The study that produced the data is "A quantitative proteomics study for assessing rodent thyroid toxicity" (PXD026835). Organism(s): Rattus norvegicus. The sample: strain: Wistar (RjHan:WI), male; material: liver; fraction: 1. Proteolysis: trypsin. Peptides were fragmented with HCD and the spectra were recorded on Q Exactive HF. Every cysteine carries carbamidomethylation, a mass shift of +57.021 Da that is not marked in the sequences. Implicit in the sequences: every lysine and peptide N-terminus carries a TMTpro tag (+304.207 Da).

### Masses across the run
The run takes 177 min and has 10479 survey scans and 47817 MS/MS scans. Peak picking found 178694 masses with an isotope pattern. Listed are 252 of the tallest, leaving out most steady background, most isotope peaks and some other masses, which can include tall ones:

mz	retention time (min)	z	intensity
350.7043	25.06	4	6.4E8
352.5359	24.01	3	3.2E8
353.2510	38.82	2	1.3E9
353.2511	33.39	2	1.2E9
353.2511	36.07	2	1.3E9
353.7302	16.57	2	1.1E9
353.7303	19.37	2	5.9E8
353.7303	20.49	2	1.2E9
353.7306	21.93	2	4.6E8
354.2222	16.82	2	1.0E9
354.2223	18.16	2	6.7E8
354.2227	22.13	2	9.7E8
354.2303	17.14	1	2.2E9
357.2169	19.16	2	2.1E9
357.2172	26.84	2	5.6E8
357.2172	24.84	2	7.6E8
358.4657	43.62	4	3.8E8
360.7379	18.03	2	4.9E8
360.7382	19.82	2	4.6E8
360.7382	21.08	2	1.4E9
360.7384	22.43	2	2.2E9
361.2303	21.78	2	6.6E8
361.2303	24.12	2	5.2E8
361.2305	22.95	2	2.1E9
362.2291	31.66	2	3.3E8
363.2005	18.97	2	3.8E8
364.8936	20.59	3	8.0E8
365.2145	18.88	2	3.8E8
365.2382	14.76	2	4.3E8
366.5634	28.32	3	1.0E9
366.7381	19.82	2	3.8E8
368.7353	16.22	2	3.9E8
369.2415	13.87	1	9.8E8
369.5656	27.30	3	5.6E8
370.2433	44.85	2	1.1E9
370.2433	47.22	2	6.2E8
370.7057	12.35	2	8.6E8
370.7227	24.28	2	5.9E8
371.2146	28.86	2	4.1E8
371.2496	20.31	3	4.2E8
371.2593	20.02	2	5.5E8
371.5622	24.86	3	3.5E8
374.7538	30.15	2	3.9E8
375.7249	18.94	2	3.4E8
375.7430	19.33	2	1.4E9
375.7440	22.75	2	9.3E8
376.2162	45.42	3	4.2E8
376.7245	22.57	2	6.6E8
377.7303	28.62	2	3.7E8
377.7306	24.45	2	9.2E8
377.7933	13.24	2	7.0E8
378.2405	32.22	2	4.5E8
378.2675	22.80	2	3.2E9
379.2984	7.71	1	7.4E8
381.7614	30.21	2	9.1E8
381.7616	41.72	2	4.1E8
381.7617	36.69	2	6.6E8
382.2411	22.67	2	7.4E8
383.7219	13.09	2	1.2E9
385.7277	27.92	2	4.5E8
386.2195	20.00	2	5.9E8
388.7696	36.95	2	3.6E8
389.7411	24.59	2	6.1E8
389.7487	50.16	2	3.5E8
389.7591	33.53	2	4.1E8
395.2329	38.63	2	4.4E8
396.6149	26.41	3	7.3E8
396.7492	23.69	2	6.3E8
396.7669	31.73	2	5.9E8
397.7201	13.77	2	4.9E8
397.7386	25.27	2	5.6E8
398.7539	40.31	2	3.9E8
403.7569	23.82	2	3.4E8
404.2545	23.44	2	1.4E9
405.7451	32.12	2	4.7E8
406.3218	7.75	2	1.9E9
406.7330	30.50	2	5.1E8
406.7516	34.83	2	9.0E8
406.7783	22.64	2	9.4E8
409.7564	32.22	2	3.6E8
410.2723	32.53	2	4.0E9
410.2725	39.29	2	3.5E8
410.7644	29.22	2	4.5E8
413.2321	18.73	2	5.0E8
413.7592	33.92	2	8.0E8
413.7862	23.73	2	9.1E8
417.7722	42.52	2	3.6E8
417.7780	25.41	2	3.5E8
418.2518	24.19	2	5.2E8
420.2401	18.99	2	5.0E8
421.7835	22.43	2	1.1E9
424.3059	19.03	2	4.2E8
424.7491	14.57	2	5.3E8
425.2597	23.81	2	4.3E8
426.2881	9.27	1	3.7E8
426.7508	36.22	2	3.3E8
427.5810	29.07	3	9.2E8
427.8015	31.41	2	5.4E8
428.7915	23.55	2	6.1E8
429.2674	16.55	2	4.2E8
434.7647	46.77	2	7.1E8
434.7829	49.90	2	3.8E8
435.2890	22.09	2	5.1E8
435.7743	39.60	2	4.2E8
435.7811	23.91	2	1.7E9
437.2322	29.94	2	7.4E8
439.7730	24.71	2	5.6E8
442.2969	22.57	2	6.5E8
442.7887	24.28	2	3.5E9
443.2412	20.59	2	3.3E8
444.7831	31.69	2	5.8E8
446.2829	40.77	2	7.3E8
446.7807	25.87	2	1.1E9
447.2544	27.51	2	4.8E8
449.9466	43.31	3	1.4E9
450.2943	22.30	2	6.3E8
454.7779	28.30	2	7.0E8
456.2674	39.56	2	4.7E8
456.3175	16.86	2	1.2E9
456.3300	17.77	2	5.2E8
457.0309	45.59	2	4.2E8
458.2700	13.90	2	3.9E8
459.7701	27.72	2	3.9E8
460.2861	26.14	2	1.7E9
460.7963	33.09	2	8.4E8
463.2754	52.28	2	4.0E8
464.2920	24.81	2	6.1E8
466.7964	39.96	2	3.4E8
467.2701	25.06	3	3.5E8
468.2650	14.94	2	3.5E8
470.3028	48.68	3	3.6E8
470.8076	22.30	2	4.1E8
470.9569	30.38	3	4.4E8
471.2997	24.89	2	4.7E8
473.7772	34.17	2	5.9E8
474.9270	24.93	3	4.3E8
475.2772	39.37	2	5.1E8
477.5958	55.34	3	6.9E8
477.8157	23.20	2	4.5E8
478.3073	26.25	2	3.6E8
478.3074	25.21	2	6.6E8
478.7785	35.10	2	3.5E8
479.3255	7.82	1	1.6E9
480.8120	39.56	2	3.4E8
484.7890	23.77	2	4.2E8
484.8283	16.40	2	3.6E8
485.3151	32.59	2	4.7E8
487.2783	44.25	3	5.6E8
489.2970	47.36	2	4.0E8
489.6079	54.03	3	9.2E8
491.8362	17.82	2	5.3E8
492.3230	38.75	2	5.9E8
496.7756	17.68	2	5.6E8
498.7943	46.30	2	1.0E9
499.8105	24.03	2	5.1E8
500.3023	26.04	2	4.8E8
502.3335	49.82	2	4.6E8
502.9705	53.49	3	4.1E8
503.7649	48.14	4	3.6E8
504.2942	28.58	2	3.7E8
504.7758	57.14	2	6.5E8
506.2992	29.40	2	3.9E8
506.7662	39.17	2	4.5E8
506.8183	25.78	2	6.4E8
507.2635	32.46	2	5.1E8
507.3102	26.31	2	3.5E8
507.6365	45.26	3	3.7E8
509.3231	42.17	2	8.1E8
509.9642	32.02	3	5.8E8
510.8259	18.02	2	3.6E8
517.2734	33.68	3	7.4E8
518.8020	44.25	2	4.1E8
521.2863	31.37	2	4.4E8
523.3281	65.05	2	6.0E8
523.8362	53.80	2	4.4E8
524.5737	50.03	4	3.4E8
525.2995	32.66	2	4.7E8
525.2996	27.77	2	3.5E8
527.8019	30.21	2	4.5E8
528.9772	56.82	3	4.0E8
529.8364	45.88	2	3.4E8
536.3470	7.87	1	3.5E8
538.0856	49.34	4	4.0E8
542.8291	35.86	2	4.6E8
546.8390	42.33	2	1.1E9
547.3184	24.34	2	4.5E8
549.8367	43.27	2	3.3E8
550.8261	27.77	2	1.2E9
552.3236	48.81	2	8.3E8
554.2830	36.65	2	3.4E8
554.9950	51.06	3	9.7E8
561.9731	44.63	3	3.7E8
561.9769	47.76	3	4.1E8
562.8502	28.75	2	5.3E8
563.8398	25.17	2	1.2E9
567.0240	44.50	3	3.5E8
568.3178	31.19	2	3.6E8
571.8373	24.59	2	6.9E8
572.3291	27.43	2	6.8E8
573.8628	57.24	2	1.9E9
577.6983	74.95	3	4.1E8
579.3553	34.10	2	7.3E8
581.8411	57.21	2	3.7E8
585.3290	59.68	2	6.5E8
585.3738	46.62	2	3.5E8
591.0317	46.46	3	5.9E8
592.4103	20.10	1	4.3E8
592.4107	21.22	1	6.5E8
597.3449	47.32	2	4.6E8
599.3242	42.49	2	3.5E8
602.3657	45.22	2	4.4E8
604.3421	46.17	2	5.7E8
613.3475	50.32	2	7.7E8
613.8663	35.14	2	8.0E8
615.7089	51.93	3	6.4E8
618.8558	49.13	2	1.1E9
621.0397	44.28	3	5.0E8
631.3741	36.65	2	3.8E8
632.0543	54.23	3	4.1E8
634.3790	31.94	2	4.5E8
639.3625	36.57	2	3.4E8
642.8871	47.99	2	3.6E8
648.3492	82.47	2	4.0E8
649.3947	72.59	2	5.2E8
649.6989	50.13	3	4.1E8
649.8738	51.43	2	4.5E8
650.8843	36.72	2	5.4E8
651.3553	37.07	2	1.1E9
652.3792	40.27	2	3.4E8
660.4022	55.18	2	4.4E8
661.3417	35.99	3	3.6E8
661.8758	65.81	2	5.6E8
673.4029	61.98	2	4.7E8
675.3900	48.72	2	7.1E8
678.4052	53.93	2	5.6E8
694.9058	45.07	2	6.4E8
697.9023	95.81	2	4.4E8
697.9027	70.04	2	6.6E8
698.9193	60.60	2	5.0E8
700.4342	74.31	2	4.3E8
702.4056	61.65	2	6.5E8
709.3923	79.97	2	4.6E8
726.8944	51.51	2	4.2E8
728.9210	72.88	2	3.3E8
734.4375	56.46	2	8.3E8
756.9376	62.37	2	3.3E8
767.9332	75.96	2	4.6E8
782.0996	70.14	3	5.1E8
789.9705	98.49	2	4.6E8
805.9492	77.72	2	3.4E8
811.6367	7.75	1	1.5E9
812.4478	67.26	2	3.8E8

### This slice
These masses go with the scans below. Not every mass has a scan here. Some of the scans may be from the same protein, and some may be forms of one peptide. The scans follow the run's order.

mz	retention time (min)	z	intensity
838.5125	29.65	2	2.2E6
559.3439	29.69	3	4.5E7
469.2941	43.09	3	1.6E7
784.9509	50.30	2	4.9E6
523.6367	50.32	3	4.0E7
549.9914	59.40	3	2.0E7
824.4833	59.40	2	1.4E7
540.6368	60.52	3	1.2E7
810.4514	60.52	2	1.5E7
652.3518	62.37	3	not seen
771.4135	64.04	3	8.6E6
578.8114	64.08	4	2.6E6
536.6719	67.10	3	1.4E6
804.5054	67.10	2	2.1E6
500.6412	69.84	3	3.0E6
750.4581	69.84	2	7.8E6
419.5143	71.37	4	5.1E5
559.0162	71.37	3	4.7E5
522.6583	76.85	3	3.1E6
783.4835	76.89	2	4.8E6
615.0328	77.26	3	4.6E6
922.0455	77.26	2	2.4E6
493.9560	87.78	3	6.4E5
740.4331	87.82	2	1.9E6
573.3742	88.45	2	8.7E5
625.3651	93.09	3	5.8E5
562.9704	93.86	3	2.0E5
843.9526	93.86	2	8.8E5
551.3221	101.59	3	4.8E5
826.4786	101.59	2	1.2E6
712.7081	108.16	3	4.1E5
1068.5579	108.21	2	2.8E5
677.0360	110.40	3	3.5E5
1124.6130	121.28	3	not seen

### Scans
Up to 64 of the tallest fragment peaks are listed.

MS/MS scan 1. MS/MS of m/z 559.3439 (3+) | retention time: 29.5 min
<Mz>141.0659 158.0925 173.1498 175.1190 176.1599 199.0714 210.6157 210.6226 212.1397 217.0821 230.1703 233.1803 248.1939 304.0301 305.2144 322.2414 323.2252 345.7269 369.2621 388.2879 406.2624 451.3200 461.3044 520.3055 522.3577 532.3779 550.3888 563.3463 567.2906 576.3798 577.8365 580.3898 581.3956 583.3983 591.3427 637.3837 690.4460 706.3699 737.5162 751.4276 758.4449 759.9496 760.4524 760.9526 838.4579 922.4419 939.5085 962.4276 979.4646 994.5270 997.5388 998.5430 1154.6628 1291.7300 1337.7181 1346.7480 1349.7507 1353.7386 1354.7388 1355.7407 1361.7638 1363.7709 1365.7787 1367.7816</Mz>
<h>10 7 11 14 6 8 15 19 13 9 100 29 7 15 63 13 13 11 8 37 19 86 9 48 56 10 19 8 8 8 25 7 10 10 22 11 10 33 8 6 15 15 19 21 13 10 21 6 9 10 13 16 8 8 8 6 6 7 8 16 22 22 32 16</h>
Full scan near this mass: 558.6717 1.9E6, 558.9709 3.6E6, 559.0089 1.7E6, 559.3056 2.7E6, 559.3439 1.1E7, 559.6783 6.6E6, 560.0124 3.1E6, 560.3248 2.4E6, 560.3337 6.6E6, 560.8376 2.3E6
Sequence: KTSNDAK
Estimated probability: 0.99
Interpreted peaks:
| m/z | ion |
|---|---|
| 451.3200 | y1 |
| 305.2144 | whole tag |
| 522.3577 | y2 |
| 577.8365 | b5(2+) |
| 939.5085 | y6 |
| 838.4579 | y5 |
| 637.3837 | y3 |
| 737.5162 | b1 |
| 1154.6628 | b5 |
| 369.2621 | b1(2+) |
| 751.4276 | y4 |

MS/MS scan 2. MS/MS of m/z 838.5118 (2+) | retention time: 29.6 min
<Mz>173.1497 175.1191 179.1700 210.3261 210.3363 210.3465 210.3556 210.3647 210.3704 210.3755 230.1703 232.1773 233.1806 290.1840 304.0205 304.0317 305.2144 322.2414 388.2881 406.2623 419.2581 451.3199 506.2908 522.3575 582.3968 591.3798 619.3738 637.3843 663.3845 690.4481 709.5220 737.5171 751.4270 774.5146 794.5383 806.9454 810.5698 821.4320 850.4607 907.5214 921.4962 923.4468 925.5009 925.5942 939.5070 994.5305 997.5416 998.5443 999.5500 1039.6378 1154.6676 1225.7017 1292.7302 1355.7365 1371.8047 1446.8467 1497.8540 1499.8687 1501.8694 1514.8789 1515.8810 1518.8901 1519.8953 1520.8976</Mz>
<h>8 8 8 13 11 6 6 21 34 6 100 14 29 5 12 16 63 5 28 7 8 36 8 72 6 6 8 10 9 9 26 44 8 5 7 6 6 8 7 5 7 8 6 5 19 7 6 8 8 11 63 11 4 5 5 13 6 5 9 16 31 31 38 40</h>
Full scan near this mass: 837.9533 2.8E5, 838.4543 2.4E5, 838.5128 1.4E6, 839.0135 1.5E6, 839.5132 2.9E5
The same neutral mass as scan 1, in a different charge state and at about the same time. Recurring here: that scan's b1, b5, y1, y2, y3, y4 and y6.
Sequence: KTSNDAK
Estimated probability: 0.98
Interpreted peaks:
| m/z | ion |
|---|---|
| 522.3575 | y2 |
| 1154.6676 | b5 |
| 305.2144 | whole tag |
| 737.5171 | b1 |
| 451.3199 | y1 |
| 709.5220 | a1 |
| 939.5070 | y6 |
| 1225.7017 | b6 |
| 1039.6378 | b4 |
| 637.3843 | y3 |
| 751.4270 | y4 |
| 821.4320 | y5-NH3 |
| 619.3738 | y3-H2O |
| 921.4962 | y6-H2O |
| 810.5698 | a2 |
| 925.5942 | b3 |

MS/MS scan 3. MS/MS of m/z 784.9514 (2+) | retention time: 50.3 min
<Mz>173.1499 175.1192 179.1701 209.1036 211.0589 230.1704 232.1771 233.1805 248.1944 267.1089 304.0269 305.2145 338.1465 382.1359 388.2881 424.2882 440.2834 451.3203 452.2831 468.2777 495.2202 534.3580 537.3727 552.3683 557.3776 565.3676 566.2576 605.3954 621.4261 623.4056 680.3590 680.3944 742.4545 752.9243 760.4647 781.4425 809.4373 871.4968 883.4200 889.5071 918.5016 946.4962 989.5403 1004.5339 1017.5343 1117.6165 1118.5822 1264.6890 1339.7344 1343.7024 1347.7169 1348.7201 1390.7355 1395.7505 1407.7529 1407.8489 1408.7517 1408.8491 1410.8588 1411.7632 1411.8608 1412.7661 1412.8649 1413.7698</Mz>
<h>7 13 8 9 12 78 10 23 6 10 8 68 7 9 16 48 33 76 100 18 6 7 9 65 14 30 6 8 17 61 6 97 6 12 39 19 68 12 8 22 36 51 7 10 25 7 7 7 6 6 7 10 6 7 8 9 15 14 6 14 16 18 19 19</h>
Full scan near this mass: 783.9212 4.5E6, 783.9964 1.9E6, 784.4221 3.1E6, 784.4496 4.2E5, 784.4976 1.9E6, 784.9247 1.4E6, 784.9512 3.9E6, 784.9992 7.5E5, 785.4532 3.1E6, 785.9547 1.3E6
Sequence: FIDEHATK
Estimated probability: 0.99
Interpreted peaks:
| m/z | ion |
|---|---|
| 452.2831 | b1 |
| 680.3944 | b3 |
| 451.3203 | y1 |
| 305.2145 | whole tag |
| 809.4373 | b4 |
| 552.3683 | y2 |
| 623.4056 | y3 |
| 946.4962 | b5 |
| 424.2882 | a1 |
| 760.4647 | y4 |
| 918.5016 | a5 |
| 565.3676 | b2 |
| 1017.5343 | b6 |
| 889.5071 | y5 |
| 781.4425 | a4 |
| 871.4968 | y5-H2O |
| 1004.5339 | y6 |
| 267.1089 | int EH |
| 382.1359 | int DEH |
| 209.1036 | int HA |
| 537.3727 | a2 |
| 605.3954 | y3-H2O |
| 1117.6165 | y7 |
| 338.1465 | int EHA |
| 1118.5822 | b7 |
| 989.5403 | a6 |
| 534.3580 | y2-H2O |
| 495.2202 | int IDEH |
| 742.4545 | y4-H2O |

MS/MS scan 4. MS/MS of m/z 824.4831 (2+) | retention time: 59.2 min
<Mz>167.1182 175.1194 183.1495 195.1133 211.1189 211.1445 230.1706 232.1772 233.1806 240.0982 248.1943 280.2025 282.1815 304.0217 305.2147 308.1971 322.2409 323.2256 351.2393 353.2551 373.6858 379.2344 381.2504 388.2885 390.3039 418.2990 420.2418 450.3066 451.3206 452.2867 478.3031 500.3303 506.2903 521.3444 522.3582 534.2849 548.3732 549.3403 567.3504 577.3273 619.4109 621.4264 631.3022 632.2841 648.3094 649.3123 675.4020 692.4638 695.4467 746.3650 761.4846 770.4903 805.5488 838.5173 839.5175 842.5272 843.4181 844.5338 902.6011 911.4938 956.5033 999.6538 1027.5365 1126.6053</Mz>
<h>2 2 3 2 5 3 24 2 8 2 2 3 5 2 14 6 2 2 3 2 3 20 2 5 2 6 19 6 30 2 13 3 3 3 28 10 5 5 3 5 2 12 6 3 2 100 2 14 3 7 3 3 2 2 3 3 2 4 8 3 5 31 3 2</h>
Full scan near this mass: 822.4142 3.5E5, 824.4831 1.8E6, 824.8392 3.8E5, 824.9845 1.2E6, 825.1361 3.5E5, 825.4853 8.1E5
Sequence: DNDPPIAVAK
Estimated probability: 0.99
Interpreted peaks:
| m/z | ion |
|---|---|
| 649.3123 | b3 |
| 999.6538 | y7 |
| 451.3206 | y1 |
| 522.3582 | y2 |
| 379.2344 | int PPIA |
| 420.2418 | b1 |
| 692.4638 | y4 |
| 305.2147 | whole tag |
| 478.3031 | int PPIAV |
| 621.4264 | y3 |
| 534.2849 | b2 |
| 902.6011 | y6 |
| 746.3650 | b4 |
| 308.1971 | int PPI |
| 631.3022 | b3-H2O |
| 549.3403 | int PPIAVA |
| 282.1815 | int PIA |
| 956.5033 | b6 |
| 1027.5365 | b7 |
| 183.1495 | int PI-CO |
| 506.2903 | a2 |
| 632.2841 | b3-NH3 |
| 500.3303 | y7(2+) |
| 211.1445 | int PI |
| 167.1182 | int PP-CO |
| 805.5488 | y5 |
| 381.2504 | int PIAV |
| 1126.6053 | b8 |
| 452.2867 | int PIAVA |
| 195.1133 | int PP |
| 843.4181 | b5 |

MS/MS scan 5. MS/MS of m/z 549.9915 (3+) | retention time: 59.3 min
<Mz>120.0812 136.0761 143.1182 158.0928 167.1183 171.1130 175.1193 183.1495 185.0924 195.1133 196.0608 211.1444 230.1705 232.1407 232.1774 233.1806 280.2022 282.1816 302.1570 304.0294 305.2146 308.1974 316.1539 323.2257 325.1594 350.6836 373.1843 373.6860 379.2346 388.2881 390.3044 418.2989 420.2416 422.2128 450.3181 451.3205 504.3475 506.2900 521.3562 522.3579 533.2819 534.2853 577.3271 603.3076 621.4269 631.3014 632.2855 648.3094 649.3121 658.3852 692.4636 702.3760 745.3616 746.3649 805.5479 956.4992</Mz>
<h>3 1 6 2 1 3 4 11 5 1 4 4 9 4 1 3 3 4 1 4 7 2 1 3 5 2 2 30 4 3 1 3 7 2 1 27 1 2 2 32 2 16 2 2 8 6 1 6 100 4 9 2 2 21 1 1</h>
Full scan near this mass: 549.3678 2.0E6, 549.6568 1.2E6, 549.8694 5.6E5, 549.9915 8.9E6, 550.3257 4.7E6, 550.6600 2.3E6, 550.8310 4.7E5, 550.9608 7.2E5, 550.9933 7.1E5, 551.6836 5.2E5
Same neutral mass as scan 4, in a different charge state and at about the same time. Shared peaks include that scan's b3, b4, b6, y1, y2, y3, y4 and y5.
Sequence: DNDPPIAVAK
Estimated probability: 0.99
Interpreted peaks:
| m/z | ion |
|---|---|
| 649.3121 | b3 |
| 522.3579 | y2 |
| 451.3205 | y1 |
| 746.3649 | b4 |
| 534.2853 | b2 |
| 183.1495 | int PI-CO |
| 692.4636 | y4 |
| 621.4269 | y3 |
| 420.2416 | b1 |
| 305.2146 | whole tag |
| 143.1182 | int AV-CO |
| 631.3014 | b3-H2O |
| 379.2346 | int PPIA |
| 211.1444 | int PI |
| 282.1816 | int PIA |
| 171.1130 | int AV |
| 308.1974 | int PPI |
| 506.2900 | a2 |
| 167.1183 | int PP-CO |
| 195.1133 | int PP |
| 632.2855 | b3-NH3 |
| 805.5479 | y5 |
| 504.3475 | y2-H2O |
| 956.4992 | b6 |

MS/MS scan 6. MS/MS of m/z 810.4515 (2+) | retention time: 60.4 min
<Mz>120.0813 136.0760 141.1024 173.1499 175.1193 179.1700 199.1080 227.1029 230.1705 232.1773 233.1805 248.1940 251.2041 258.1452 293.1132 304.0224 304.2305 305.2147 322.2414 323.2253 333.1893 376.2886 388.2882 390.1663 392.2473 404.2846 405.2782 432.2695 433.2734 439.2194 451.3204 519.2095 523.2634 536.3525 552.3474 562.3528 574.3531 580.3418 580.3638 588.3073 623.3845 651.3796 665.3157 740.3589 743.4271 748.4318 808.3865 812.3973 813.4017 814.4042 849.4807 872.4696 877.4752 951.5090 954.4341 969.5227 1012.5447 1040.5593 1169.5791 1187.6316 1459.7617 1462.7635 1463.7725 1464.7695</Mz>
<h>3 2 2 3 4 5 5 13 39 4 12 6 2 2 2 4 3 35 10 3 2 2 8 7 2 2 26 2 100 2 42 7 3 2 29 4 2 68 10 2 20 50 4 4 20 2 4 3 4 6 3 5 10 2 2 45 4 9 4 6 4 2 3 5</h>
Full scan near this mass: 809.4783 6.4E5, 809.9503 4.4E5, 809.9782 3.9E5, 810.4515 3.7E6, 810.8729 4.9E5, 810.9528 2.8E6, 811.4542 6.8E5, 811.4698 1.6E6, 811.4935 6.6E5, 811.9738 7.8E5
Sequence: QFAPEYEK
Estimated probability: 0.99
Interpreted peaks:
| m/z | ion |
|---|---|
| 433.2734 | b1 |
| 580.3418 | b2 |
| 651.3796 | b3 |
| 969.5227 | y5 |
| 451.3204 | y1 |
| 305.2147 | whole tag |
| 552.3474 | a2 |
| 405.2782 | a1 |
| 743.4271 | y3 |
| 623.3845 | a3 |
| 227.1029 | int PE |
| 580.3638 | y2 |
| 877.4752 | b5 |
| 1040.5593 | y6 |
| 390.1663 | int PEY |
| 519.2095 | int PEYE |
| 1187.6316 | y7 |
| 199.1080 | int PE-CO |
| 872.4696 | y4 |
| 1169.5791 | b7 |
| 562.3528 | y2-H2O |
| 849.4807 | a5 |
| 120.0813 | imm F |
| 136.0760 | imm Y |
| 293.1132 | int EY |
| 748.4318 | b4 |
| 951.5090 | y5-H2O |

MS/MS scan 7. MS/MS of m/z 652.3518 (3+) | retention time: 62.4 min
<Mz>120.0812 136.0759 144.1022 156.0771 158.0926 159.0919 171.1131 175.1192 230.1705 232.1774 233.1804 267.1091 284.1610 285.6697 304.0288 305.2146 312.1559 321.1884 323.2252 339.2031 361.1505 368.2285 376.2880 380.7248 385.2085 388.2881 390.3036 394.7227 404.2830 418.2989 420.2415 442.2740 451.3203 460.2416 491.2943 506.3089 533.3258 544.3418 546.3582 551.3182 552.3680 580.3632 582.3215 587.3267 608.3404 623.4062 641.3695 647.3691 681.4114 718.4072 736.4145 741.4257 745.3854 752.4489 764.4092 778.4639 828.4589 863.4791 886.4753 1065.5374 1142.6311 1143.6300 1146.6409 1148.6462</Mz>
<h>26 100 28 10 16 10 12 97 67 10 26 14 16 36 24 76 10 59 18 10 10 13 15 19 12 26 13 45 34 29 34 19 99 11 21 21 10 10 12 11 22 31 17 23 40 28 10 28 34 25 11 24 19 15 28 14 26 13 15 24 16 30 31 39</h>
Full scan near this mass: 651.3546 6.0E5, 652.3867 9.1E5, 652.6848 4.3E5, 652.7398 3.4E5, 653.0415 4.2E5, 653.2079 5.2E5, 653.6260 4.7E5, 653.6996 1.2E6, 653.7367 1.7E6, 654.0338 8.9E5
Sequence: WCIVSDHEATK selected as M+1
Estimated probability: 0.99
Interpreted peaks:
| m/z | ion |
|---|---|
| 451.3203 | y1 |
| 305.2146 | whole tag |
| 623.4062 | y3 |
| 764.4092 | b3 |
| 1065.5374 | b6 |
| 552.3680 | y2 |
| 491.2943 | b1 |
| 752.4489 | y4 |
| 863.4791 | b4 |
| 736.4145 | a3 |
| 159.0919 | imm W |

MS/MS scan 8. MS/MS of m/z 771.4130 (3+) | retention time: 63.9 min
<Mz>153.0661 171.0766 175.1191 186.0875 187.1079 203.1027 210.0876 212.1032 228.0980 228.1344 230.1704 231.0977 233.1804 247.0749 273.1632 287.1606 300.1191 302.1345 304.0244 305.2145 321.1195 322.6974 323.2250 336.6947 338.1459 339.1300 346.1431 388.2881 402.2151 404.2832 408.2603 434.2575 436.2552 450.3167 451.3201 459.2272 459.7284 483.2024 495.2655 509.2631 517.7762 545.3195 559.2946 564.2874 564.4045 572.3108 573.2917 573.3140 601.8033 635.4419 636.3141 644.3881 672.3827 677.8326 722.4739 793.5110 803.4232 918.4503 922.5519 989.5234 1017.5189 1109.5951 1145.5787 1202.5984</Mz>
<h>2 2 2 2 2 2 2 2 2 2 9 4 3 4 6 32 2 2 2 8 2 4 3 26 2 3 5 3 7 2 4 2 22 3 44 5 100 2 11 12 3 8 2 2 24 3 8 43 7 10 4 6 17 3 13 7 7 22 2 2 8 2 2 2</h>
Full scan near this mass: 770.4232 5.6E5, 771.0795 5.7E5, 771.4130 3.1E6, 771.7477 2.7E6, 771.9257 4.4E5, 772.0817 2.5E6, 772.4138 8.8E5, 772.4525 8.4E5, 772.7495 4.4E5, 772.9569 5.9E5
Sequence: MHVMDVQGSTEASAIK
Estimated probability: 0.99
Interpreted peaks:
| m/z | ion |
|---|---|
| 459.7284 | b5(2+) |
| 451.3201 | y1 |
| 573.3140 | b2 |
| 287.1606 | b2(2+) |
| 336.6947 | b3(2+) |
| 564.4045 | y2 |
| 436.2552 | b1 |
| 918.4503 | b5 |
| 672.3827 | b3 |
| 722.4739 | y4 |
| 509.2631 | b6(2+) |
| 635.4419 | y3 |
| 573.2917 | b7(2+) |
| 305.2145 | whole tag |
| 545.3195 | a2 |
| 1017.5189 | b6 |
| 793.5110 | y5 |
| 601.8033 | b8(2+) |
| 402.2151 | b4(2+) |
| 803.4232 | b4 |
| 644.3881 | a3 |
| 346.1431 | int VMD |
| 636.3141 | b9-H2O(2+) |
| 408.2603 | a1 |
| 231.0977 | int TE |
| 247.0749 | int MD |
| 1145.5787 | b7 |
| 228.1344 | int VQ |
| 922.5519 | y6 |
| 483.2024 | int HVMD |
| 564.2874 | b7-H2O(2+) |
| 989.5234 | a6 |
| 186.0875 | int QG |
| 302.1345 | int TEA |
| 203.1027 | int TE-CO |
| 1202.5984 | b8 |

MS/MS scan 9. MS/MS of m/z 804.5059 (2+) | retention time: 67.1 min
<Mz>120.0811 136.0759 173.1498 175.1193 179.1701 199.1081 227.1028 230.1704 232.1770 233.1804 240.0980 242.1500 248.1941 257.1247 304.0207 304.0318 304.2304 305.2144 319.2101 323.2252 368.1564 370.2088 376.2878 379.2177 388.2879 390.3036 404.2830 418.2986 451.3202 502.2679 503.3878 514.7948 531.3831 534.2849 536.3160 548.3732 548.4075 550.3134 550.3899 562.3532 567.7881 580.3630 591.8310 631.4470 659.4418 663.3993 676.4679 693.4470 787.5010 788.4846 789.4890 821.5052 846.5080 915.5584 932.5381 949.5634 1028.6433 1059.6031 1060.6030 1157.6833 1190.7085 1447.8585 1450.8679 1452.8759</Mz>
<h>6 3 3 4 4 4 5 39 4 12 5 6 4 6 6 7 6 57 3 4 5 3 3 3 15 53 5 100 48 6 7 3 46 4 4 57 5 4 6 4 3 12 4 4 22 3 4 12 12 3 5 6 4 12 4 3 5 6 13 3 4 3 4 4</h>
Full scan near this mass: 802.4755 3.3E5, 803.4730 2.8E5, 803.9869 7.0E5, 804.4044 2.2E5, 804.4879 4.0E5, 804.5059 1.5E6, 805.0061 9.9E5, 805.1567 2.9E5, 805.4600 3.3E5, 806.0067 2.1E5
Sequence: LIQQQLEK
Estimated probability: 0.99
Interpreted peaks:
| m/z | ion |
|---|---|
| 418.2986 | b1 |
| 305.2144 | whole tag |
| 390.3036 | a1 |
| 451.3202 | y1 |
| 531.3831 | b2 |
| 659.4418 | b3 |
| 1060.6030 | y6-NH3 |
| 915.5584 | b5 |
| 580.3630 | y2 |
| 787.5010 | b4 |
| 693.4470 | y3 |
| 503.3878 | a2 |
| 821.5052 | y4 |
| 242.1500 | int IQ |
| 257.1247 | int QQ |
| 1059.6031 | y6-H2O |
| 1028.6433 | b6 |
| 631.4470 | a3 |
| 1190.7085 | y7 |
| 562.3532 | y2-H2O |
| 932.5381 | y5-NH3 |
| 1157.6833 | b7 |
| 949.5634 | y5 |
| 370.2088 | int IQQ |

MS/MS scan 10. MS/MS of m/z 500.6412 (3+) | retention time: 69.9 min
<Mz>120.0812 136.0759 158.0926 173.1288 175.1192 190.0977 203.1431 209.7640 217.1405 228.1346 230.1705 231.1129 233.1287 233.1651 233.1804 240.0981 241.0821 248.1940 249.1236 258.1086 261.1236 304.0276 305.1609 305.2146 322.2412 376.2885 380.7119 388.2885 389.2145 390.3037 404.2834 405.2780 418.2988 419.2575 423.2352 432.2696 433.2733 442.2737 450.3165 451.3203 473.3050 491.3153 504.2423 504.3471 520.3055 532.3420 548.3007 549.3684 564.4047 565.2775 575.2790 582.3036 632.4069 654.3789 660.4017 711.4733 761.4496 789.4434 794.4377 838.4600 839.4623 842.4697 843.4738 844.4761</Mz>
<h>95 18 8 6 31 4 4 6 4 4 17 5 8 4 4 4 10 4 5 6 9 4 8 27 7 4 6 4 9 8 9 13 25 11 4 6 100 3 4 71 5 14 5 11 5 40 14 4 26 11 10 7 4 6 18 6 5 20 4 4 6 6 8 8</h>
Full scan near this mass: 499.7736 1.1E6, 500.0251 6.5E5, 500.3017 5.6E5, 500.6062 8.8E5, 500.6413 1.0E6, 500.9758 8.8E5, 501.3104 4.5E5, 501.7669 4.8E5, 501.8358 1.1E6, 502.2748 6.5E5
Sequence: QVQEFLK
Estimated probability: 0.99
Interpreted peaks:
| m/z | ion |
|---|---|
| 433.2733 | b1 |
| 120.0812 | imm F |
| 451.3203 | y1 |
| 532.3420 | b2 |
| 305.2146 | whole tag |
| 564.4047 | y2 |
| 789.4434 | b4 |
| 660.4017 | b3 |
| 405.2780 | a1 |
| 504.3471 | a2 |
| 258.1086 | int QE |
| 711.4733 | y3 |
| 761.4496 | a4 |
| 504.2423 | int VQEF |
| 632.4069 | a3 |
| 228.1346 | int VQ |
| 240.0981 | int QE-H2O |

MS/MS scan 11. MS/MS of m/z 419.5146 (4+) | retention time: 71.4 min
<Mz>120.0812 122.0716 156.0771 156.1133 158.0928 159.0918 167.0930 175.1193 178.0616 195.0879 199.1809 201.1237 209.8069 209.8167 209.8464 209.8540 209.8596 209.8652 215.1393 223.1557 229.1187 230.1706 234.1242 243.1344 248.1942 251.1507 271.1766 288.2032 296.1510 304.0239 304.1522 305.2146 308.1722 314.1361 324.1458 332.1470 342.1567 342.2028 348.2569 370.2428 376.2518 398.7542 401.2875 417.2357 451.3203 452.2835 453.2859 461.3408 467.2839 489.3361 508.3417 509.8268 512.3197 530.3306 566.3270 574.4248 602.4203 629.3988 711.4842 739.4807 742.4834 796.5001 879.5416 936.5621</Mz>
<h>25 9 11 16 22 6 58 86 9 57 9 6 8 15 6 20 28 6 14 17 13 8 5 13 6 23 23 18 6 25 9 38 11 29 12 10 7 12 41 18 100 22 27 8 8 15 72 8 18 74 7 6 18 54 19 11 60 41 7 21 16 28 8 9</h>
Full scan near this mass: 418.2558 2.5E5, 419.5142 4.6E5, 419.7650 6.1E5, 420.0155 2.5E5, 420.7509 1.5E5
Sequence: ALLHGHIVELLR
Estimated probability: 0.99
Interpreted peaks:
| m/z | ion |
|---|---|
| 376.2518 | b1 |
| 175.1193 | y1 |
| 489.3361 | b2 |
| 602.4203 | b3 |
| 167.0930 | int HG-CO |
| 195.0879 | int HG |
| 530.3306 | y4 |
| 348.2569 | a1 |
| 629.3988 | y5 |
| 305.2146 | whole tag |
| 796.5001 | b5 |
| 401.2875 | y3 |
| 251.1507 | int LH |
| 271.1766 | y2-NH3 |
| 158.0928 | y1-NH3 |
| 398.7542 | b5(2+) |
| 739.4807 | b4 |
| 467.2839 | b6(2+) |
| 288.2032 | y2 |
| 512.3197 | y4-H2O |
| 370.2428 | b4(2+) |
| 223.1557 | int LH-CO |
| 742.4834 | y6 |
| 215.1393 | int EL-CO |
| 229.1187 | int VE |
| 243.1344 | int EL |
| 342.2028 | int IVE |
| 308.1722 | int LHG |
| 574.4248 | a3 |
| 332.1470 | int HGH |
| 936.5621 | y8 |
| 461.3408 | a2 |
| 879.5416 | y7 |
| 711.4842 | a4 |
| 201.1237 | int VE-CO |

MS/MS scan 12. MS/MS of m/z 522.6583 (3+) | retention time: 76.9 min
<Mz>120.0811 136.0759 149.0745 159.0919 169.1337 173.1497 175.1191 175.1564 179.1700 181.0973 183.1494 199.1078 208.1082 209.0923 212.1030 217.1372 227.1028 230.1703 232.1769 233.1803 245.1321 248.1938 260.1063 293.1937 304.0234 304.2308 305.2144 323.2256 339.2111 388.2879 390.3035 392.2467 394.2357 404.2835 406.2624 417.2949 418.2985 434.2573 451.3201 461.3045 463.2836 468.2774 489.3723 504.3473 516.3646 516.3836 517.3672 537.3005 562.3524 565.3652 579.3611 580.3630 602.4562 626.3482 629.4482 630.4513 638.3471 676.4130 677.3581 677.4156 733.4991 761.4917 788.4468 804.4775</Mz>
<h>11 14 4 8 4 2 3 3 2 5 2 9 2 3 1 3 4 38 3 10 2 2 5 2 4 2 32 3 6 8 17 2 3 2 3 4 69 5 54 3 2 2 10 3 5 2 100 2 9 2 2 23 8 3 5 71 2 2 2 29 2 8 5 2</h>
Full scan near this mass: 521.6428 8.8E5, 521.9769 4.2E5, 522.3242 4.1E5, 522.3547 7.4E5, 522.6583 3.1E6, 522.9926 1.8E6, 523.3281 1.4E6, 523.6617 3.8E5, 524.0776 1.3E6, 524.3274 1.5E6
Sequence: LVLMQPEK
Estimated probability: 0.99
Interpreted peaks:
| m/z | ion |
|---|---|
| 517.3672 | b2 |
| 630.4513 | b3 |
| 418.2985 | b1 |
| 451.3201 | y1 |
| 305.2144 | whole tag |
| 677.4156 | y3 |
| 580.3630 | y2 |
| 390.3035 | a1 |
| 489.3723 | a2 |
| 199.1078 | int PE-CO |
| 562.3524 | y2-H2O |
| 761.4917 | b4 |
| 602.4562 | a3 |
| 339.2111 | y3(2+) |
| 788.4468 | y4-NH3 |
| 260.1063 | int MQ |
| 227.1028 | int PE |
| 394.2357 | y4-H2O(2+) |
| 217.1372 | int LM-CO |
| 209.0923 | int PE-H2O |
| 733.4991 | a4 |
| 245.1321 | int LM |

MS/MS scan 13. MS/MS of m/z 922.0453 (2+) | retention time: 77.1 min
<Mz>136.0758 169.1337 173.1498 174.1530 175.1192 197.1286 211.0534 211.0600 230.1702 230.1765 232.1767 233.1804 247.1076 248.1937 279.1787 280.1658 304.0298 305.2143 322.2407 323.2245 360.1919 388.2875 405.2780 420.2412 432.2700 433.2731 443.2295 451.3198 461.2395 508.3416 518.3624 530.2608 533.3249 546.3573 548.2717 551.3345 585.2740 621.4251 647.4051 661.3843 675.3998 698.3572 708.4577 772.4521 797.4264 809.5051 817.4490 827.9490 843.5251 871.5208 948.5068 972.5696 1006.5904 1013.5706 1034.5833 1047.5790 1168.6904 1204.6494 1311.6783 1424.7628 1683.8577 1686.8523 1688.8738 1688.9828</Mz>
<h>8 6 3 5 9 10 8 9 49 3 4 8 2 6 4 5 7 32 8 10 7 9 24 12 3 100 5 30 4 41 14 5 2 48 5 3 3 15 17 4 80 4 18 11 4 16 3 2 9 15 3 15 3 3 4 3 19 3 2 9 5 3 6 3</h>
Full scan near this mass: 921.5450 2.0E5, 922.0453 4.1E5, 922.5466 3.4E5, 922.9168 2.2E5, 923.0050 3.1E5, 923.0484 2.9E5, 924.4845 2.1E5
Sequence: QLEPVYTSLGK
Estimated probability: 0.99
Interpreted peaks:
| m/z | ion |
|---|---|
| 433.2731 | b1 |
| 675.3998 | b3 |
| 546.3573 | b2 |
| 508.3416 | y2 |
| 305.2143 | whole tag |
| 451.3198 | y1 |
| 405.2780 | a1 |
| 1168.6904 | y8 |
| 708.4577 | y4 |
| 647.4051 | a3 |
| 809.5051 | y5 |
| 871.5208 | b5 |
| 972.5696 | y6 |
| 621.4251 | y3 |
| 518.3624 | a2 |
| 772.4521 | b4 |
| 197.1286 | int PV |
| 843.5251 | a5 |
| 136.0758 | imm Y |
| 360.1919 | int PVY |
| 169.1337 | int PV-CO |
| 548.2717 | int PVYTS |
| 461.2395 | int PVYT |
| 1034.5833 | b6 |
| 1006.5904 | a6 |
| 1204.6494 | b8-H2O |

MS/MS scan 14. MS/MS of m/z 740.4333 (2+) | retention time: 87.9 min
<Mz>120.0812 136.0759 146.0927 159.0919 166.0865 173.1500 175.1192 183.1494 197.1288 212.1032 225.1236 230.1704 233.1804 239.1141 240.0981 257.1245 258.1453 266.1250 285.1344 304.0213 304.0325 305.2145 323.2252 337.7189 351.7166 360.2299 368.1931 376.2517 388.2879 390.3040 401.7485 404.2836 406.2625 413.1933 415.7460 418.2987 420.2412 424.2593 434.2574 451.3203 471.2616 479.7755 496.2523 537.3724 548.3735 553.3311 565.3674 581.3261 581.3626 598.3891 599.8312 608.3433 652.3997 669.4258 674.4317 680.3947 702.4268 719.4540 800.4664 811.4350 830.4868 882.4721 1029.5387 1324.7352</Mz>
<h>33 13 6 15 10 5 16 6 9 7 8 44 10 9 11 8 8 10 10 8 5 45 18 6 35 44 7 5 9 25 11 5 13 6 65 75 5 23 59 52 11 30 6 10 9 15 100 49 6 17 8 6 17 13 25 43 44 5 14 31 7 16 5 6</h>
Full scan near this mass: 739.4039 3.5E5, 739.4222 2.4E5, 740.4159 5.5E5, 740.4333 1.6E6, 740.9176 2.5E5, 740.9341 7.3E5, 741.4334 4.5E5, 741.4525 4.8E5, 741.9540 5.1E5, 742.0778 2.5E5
Sequence: EFVMAFK
Estimated probability: 0.99
Interpreted peaks:
| m/z | ion |
|---|---|
| 434.2574 | b1 |
| 451.3203 | y1 |
| 581.3261 | b2 |
| 305.2145 | whole tag |
| 680.3947 | b3 |
| 120.0812 | imm F |
| 811.4350 | b4 |
| 652.3997 | a3 |
| 598.3891 | y2 |
| 882.4721 | b5 |
| 553.3311 | a2 |
| 800.4664 | y4 |
| 669.4258 | y3 |
| 406.2625 | a1 |
| 581.3626 | y2-NH3 |
| 1029.5387 | b6 |

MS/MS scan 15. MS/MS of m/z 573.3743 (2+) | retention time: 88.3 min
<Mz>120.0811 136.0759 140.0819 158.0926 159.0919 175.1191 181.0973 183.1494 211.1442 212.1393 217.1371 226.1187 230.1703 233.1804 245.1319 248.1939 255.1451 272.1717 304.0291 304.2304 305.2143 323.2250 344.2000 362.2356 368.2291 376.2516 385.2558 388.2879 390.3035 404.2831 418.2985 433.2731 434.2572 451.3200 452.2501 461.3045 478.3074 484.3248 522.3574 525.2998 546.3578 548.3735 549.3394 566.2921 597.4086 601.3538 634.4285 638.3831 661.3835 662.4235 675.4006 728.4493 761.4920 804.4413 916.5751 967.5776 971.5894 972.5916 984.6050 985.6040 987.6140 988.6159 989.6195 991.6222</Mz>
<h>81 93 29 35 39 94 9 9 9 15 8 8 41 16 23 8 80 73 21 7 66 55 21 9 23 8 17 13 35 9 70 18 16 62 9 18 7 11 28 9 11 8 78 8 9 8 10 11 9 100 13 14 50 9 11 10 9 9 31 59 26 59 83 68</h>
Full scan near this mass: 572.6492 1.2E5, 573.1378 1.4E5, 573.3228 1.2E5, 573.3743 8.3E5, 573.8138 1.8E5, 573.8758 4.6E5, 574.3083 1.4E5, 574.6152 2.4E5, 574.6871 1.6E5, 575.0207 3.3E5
Sequence: LMLVLPR
Estimated probability: 0.99
Interpreted peaks:
| m/z | ion |
|---|---|
| 662.4235 | b3 |
| 175.1191 | y1 |
| 255.1451 | y2-NH3 |
| 549.3394 | b2 |
| 272.1717 | y2 |
| 418.2985 | b1 |
| 305.2143 | whole tag |
| 761.4920 | b4 |
| 390.3035 | a1 |
| 158.0926 | y1-NH3 |
| 368.2291 | y3-NH3 |
| 344.2000 | int MLV |
| 385.2558 | y3 |
| 728.4493 | y6 |
| 484.3248 | y4 |
| 634.4285 | a3 |
| 597.4086 | y5 |

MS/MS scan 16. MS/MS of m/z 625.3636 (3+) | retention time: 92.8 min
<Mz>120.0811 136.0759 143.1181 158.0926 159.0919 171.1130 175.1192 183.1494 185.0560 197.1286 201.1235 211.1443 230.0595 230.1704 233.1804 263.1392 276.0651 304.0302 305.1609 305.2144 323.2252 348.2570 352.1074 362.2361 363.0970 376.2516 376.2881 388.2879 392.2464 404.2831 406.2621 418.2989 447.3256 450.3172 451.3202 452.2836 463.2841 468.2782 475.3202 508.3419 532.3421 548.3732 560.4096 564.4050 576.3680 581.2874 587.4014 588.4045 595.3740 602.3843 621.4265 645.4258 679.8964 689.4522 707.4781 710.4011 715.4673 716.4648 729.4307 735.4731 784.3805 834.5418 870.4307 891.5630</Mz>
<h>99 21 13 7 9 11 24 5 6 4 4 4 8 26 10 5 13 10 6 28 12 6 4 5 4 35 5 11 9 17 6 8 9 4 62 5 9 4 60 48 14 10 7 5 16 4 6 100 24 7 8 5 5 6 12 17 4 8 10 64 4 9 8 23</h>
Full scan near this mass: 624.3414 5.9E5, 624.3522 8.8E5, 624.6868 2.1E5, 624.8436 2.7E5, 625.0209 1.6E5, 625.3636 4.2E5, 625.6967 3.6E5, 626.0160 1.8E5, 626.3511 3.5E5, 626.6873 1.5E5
Sequence: AVLFVGLCDSGK
Estimated probability: 0.99
Interpreted peaks:
| m/z | ion |
|---|---|
| 588.4045 | b3 |
| 120.0811 | imm F |
| 735.4731 | b4 |
| 451.3202 | y1 |
| 475.3202 | b2 |
| 508.3419 | y2 |
| 376.2516 | b1 |
| 305.2144 | whole tag |
| 595.3740 | y3 |
| 891.5630 | b6 |
| 710.4011 | y4 |
| 143.1181 | int GL-CO |
| 276.0651 | int CD |
| 707.4781 | a4 |
| 171.1130 | int GL |
| 834.5418 | b5 |
| 447.3256 | a2 |
| 870.4307 | y5 |
| 560.4096 | a3 |
| 348.2570 | a1 |
| 363.0970 | int CDS |

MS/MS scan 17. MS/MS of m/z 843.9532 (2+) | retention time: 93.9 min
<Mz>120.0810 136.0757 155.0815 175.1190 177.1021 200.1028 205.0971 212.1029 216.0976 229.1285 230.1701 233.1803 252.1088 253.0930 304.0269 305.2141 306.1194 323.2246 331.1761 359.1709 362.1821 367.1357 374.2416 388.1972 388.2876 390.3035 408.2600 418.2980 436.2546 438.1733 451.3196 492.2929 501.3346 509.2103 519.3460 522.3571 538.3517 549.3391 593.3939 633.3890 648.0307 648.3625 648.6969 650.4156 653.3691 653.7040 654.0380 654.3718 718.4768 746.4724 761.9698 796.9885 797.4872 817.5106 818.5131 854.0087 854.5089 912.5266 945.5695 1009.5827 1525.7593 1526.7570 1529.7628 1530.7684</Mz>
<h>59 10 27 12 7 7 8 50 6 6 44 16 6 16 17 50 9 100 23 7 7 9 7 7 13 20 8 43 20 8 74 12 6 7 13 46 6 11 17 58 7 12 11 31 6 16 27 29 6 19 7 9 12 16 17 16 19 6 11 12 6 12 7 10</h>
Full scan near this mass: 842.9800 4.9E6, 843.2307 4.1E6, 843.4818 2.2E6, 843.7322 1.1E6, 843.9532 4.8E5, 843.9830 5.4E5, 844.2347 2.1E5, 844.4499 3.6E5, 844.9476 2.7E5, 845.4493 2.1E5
Sequence: MLFNQQELFGR
Estimated probability: 0.90
Interpreted peaks:
| m/z | ion |
|---|---|
| 120.0810 | imm F |
| 305.2141 | whole tag |
| 436.2546 | b1 |
| 175.1190 | y1 |
| 492.2929 | y4 |
| 549.3391 | b2 |
| 408.2600 | a1 |
| 362.1821 | y3-NH3 |

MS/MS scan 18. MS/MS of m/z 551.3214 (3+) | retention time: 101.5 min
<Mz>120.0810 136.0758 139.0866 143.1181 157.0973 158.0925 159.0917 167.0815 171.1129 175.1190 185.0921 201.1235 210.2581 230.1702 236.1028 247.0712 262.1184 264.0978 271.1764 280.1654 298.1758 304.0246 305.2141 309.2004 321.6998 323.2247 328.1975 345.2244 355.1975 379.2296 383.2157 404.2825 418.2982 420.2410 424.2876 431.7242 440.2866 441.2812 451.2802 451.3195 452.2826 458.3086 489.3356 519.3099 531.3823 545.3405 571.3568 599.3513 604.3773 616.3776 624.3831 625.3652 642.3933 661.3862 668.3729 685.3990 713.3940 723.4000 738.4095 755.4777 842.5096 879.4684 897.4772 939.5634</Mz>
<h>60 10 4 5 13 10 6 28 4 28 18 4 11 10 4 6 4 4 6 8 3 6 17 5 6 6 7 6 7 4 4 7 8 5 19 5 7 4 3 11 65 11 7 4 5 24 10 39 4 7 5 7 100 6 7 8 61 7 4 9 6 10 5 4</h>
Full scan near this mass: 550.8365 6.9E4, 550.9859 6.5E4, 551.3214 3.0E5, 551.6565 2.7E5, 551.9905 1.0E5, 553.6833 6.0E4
Sequence: FFNPSIPSLGLR
Estimated probability: 0.99
Interpreted peaks:
| m/z | ion |
|---|---|
| 642.3933 | y6 |
| 452.2826 | b1 |
| 713.3940 | b3 |
| 120.0810 | imm F |
| 599.3513 | b2 |
| 175.1190 | y1 |
| 167.0815 | int PS-H2O |
| 545.3405 | y5 |
| 424.2876 | a1 |
| 185.0921 | int PS |
| 305.2141 | whole tag |
| 157.0973 | int PS-CO |
| 458.3086 | y4 |
| 879.4684 | b5-H2O |
| 158.0925 | y1-NH3 |
| 571.3568 | a2 |
| 755.4777 | y7 |
| 280.1654 | int PSI-H2O |
| 685.3990 | a3 |
| 328.1975 | y3-NH3 |
| 355.1975 | int PSLG |
| 625.3652 | y6-NH3 |
| 321.6998 | y6(2+) |
| 345.2244 | y3 |
| 842.5096 | y8 |
| 271.1764 | y2-NH3 |
| 624.3831 | y6-H2O |
| 143.1181 | int LG-CO |
| 897.4772 | b5 |
| 262.1184 | int FN |
| 939.5634 | y9 |
| 441.2812 | y4-NH3 |
| 171.1129 | int LG |
| 201.1235 | int SI |
| 298.1758 | int PSI |

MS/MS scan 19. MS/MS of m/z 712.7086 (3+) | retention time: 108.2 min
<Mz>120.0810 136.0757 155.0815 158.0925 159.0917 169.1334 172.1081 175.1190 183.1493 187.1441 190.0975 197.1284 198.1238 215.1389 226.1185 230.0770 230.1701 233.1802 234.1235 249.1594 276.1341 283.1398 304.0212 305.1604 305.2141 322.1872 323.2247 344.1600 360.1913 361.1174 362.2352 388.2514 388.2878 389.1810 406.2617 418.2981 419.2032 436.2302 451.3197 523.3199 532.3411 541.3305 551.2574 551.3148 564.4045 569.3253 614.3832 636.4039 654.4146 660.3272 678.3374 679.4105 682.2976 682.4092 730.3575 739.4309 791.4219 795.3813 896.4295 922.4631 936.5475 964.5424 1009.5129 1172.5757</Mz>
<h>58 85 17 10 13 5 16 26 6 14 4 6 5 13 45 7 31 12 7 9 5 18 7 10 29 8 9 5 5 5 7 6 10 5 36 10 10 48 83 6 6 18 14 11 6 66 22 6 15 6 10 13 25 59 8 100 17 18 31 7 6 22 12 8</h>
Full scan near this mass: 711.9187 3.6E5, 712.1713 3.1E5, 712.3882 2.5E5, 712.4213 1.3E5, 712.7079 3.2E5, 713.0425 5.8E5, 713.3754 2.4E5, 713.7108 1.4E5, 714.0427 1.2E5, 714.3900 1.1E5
Sequence: TYLGPQYLTLMDNFR
Estimated probability: 0.99
Interpreted peaks:
| m/z | ion |
|---|---|
| 739.4309 | b4 |
| 136.0757 | imm Y |
| 569.3253 | b2 |
| 682.4092 | b3 |
| 120.0810 | imm F |
| 436.2302 | y3 |
| 226.1185 | int PQ |
| 406.2617 | b1 |
| 896.4295 | y7 |
| 305.2141 | whole tag |
| 175.1190 | y1 |
| 682.2976 | y5 |
| 964.5424 | b6 |
| 541.3305 | a2 |
| 283.1398 | int GPQ |
| 795.3813 | y6 |
| 155.0815 | int GP |
| 654.4146 | a3 |
| 187.1441 | int LT-CO |
| 551.2574 | y4 |
| 215.1389 | int LT |
| 1009.5129 | y8 |
| 551.3148 | b2-H2O |
| 419.2032 | y3-NH3 |
| 158.0925 | y1-NH3 |
| 305.1604 | y2-NH3 |
| 1172.5757 | y9 |
| 322.1872 | y2 |
| 230.0770 | int DN |
| 197.1284 | int LT-H2O |
| 936.5475 | a6 |
| 361.1174 | int MDN |
| 276.1341 | y4(2+) |
| 389.1810 | int PQY |
| 198.1238 | int PQ-CO |

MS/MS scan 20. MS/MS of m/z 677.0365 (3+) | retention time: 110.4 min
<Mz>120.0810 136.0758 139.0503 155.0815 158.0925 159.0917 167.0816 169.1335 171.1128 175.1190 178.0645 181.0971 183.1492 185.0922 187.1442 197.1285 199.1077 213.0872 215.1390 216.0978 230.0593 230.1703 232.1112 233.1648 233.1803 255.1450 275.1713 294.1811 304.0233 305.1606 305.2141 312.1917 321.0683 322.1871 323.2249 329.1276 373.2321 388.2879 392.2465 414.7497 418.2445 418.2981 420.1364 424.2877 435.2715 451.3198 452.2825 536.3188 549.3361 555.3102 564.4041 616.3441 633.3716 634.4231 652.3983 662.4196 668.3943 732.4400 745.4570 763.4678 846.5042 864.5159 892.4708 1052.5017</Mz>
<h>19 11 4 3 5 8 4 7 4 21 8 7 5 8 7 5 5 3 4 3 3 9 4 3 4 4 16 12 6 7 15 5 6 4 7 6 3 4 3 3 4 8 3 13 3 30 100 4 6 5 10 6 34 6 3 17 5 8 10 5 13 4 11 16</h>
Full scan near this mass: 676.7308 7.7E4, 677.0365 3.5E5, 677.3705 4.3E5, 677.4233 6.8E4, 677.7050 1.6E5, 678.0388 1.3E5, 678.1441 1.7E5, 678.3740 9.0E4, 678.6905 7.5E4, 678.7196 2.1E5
Sequence: FPITTICCVPTLFR
Estimated probability: 0.99
Interpreted peaks:
| m/z | ion |
|---|---|
| 452.2825 | b1 |
| 633.3716 | y5 |
| 175.1190 | y1 |
| 120.0810 | imm F |
| 662.4196 | b3 |
| 1052.5017 | y8 |
| 305.2141 | whole tag |
| 424.2877 | a1 |
| 846.5042 | b5-H2O |
| 294.1811 | int PIT-H2O |
| 892.4708 | y7 |
| 745.4570 | b4-H2O |
| 732.4400 | y6 |
| 169.1335 | int VP-CO |
| 181.0971 | int PT-H2O |
| 305.1606 | y2-NH3 |
| 187.1442 | int IT-CO |
| 616.3441 | y5-NH3 |
| 549.3361 | b2 |
| 634.4231 | a3 |
| 321.0683 | int CC |
| 199.1077 | int PT |
| 158.0925 | y1-NH3 |
| 312.1917 | int PIT |
| 763.4678 | b4 |
| 197.1285 | int VP |
| 215.1390 | int IT |
| 864.5159 | b5 |
| 322.1871 | y2 |
| 536.3188 | y4 |
| 418.2445 | y3-NH3 |
| 171.1128 | int PT-CO |
| 420.1364 | int CCV |
| 435.2715 | y3 |

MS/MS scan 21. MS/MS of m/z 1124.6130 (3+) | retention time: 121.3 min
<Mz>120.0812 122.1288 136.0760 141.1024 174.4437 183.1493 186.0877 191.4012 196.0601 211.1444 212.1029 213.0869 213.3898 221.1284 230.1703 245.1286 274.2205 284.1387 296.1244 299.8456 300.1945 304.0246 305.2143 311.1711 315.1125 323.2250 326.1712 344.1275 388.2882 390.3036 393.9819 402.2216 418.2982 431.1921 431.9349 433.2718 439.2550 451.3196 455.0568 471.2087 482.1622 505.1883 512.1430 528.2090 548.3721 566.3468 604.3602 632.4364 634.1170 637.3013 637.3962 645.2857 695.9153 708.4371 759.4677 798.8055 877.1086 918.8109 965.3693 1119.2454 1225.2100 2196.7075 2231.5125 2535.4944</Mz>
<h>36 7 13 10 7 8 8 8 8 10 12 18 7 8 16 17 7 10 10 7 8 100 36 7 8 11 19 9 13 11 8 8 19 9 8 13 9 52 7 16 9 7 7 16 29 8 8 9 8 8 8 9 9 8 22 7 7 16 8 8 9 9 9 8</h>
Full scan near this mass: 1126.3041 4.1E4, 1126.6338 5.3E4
Sequence: not identified

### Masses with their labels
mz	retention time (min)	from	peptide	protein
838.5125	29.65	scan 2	KTSNDAK	Pdia4
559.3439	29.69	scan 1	KTSNDAK	Pdia4
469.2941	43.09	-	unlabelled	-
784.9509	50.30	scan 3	FIDEHATK	Pdia4
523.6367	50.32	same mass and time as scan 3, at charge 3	FIDEHATK	Pdia4
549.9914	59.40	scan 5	DNDPPIAVAK	Pdia4
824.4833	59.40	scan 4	DNDPPIAVAK	Pdia4
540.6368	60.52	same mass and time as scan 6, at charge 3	QFAPEYEK	Pdia4
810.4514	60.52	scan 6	QFAPEYEK	Pdia4
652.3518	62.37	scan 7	WCIVSDHEATK selected as M+1	Inhca
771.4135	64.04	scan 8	MHVMDVQGSTEASAIK	Pdia4
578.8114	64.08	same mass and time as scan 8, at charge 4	MHVMDVQGSTEASAIK	Pdia4
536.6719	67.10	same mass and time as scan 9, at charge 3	LIQQQLEK	Signal recognition particle receptor subunit beta (Q7TP24)
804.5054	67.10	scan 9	LIQQQLEK	Signal recognition particle receptor subunit beta (Q7TP24)
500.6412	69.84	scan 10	QVQEFLK	Pdia4
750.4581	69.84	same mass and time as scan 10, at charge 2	QVQEFLK	Pdia4
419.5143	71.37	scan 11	ALLHGHIVELLR	Gpam
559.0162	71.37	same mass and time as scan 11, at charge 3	ALLHGHIVELLR	Gpam
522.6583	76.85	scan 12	LVLMQPEK	Pdia4
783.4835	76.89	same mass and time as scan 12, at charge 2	LVLMQPEK	Pdia4
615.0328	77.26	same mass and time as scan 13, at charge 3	QLEPVYTSLGK	Pdia4
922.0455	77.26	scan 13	QLEPVYTSLGK	Pdia4
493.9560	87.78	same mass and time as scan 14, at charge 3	EFVMAFK	Pdia4
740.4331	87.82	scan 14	EFVMAFK	Pdia4
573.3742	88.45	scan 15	LMLVLPR	Acsm5
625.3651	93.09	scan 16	AVLFVGLCDSGK	Signal recognition particle receptor subunit beta (Q7TP24)
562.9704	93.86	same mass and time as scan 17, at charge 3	MLFNQQELFGR	Inhca
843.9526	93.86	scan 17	MLFNQQELFGR	Inhca
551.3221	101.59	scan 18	FFNPSIPSLGLR	Gpam
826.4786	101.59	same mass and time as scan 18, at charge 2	FFNPSIPSLGLR	Gpam
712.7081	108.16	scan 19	TYLGPQYLTLMDNFR	Inhca
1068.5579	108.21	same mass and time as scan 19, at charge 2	TYLGPQYLTLMDNFR	Inhca
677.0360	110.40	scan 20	FPITTICCVPTLFR	Acsm5
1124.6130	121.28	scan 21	unlabelled	-

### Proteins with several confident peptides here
- Scans 1, 2, 3, 4, 5, 6, 8, 10, 12, 13 and 14: 9 peptides of Protein disulfide-isomerase A4 (Pdia4, P38659). These scans cover residues 94-101, 108-117, 293-299, 353-360, 369-384, 399-405, 498-504, 558-568 and 628-635 of its 643 residues.
- Scans 7, 17 and 19: 3 peptides of Inhibitor of carbonic anhydrase (Inhca, A0ABK0LXQ3). These scans cover residues 135-145, 730-740 and 778-792 of its 808 residues.
- Scans 9 and 16: 2 peptides of Signal recognition particle receptor subunit beta (Q7TP24). These scans cover residues 775-786 and 901-908 of its 980 residues.
- Scans 11 and 18: 2 peptides of Glycerol-3-phosphate acyltransferase 1, mitochondrial (Gpam, P97564). These scans cover residues 78-89 and 294-305 of its 828 residues.
- Scans 15 and 20: 2 peptides of Acyl-coenzyme A synthetase ACSM5, mitochondrial (Acsm5, Q6AYT9). These scans cover residues 117-123 and 311-324 of its 578 residues.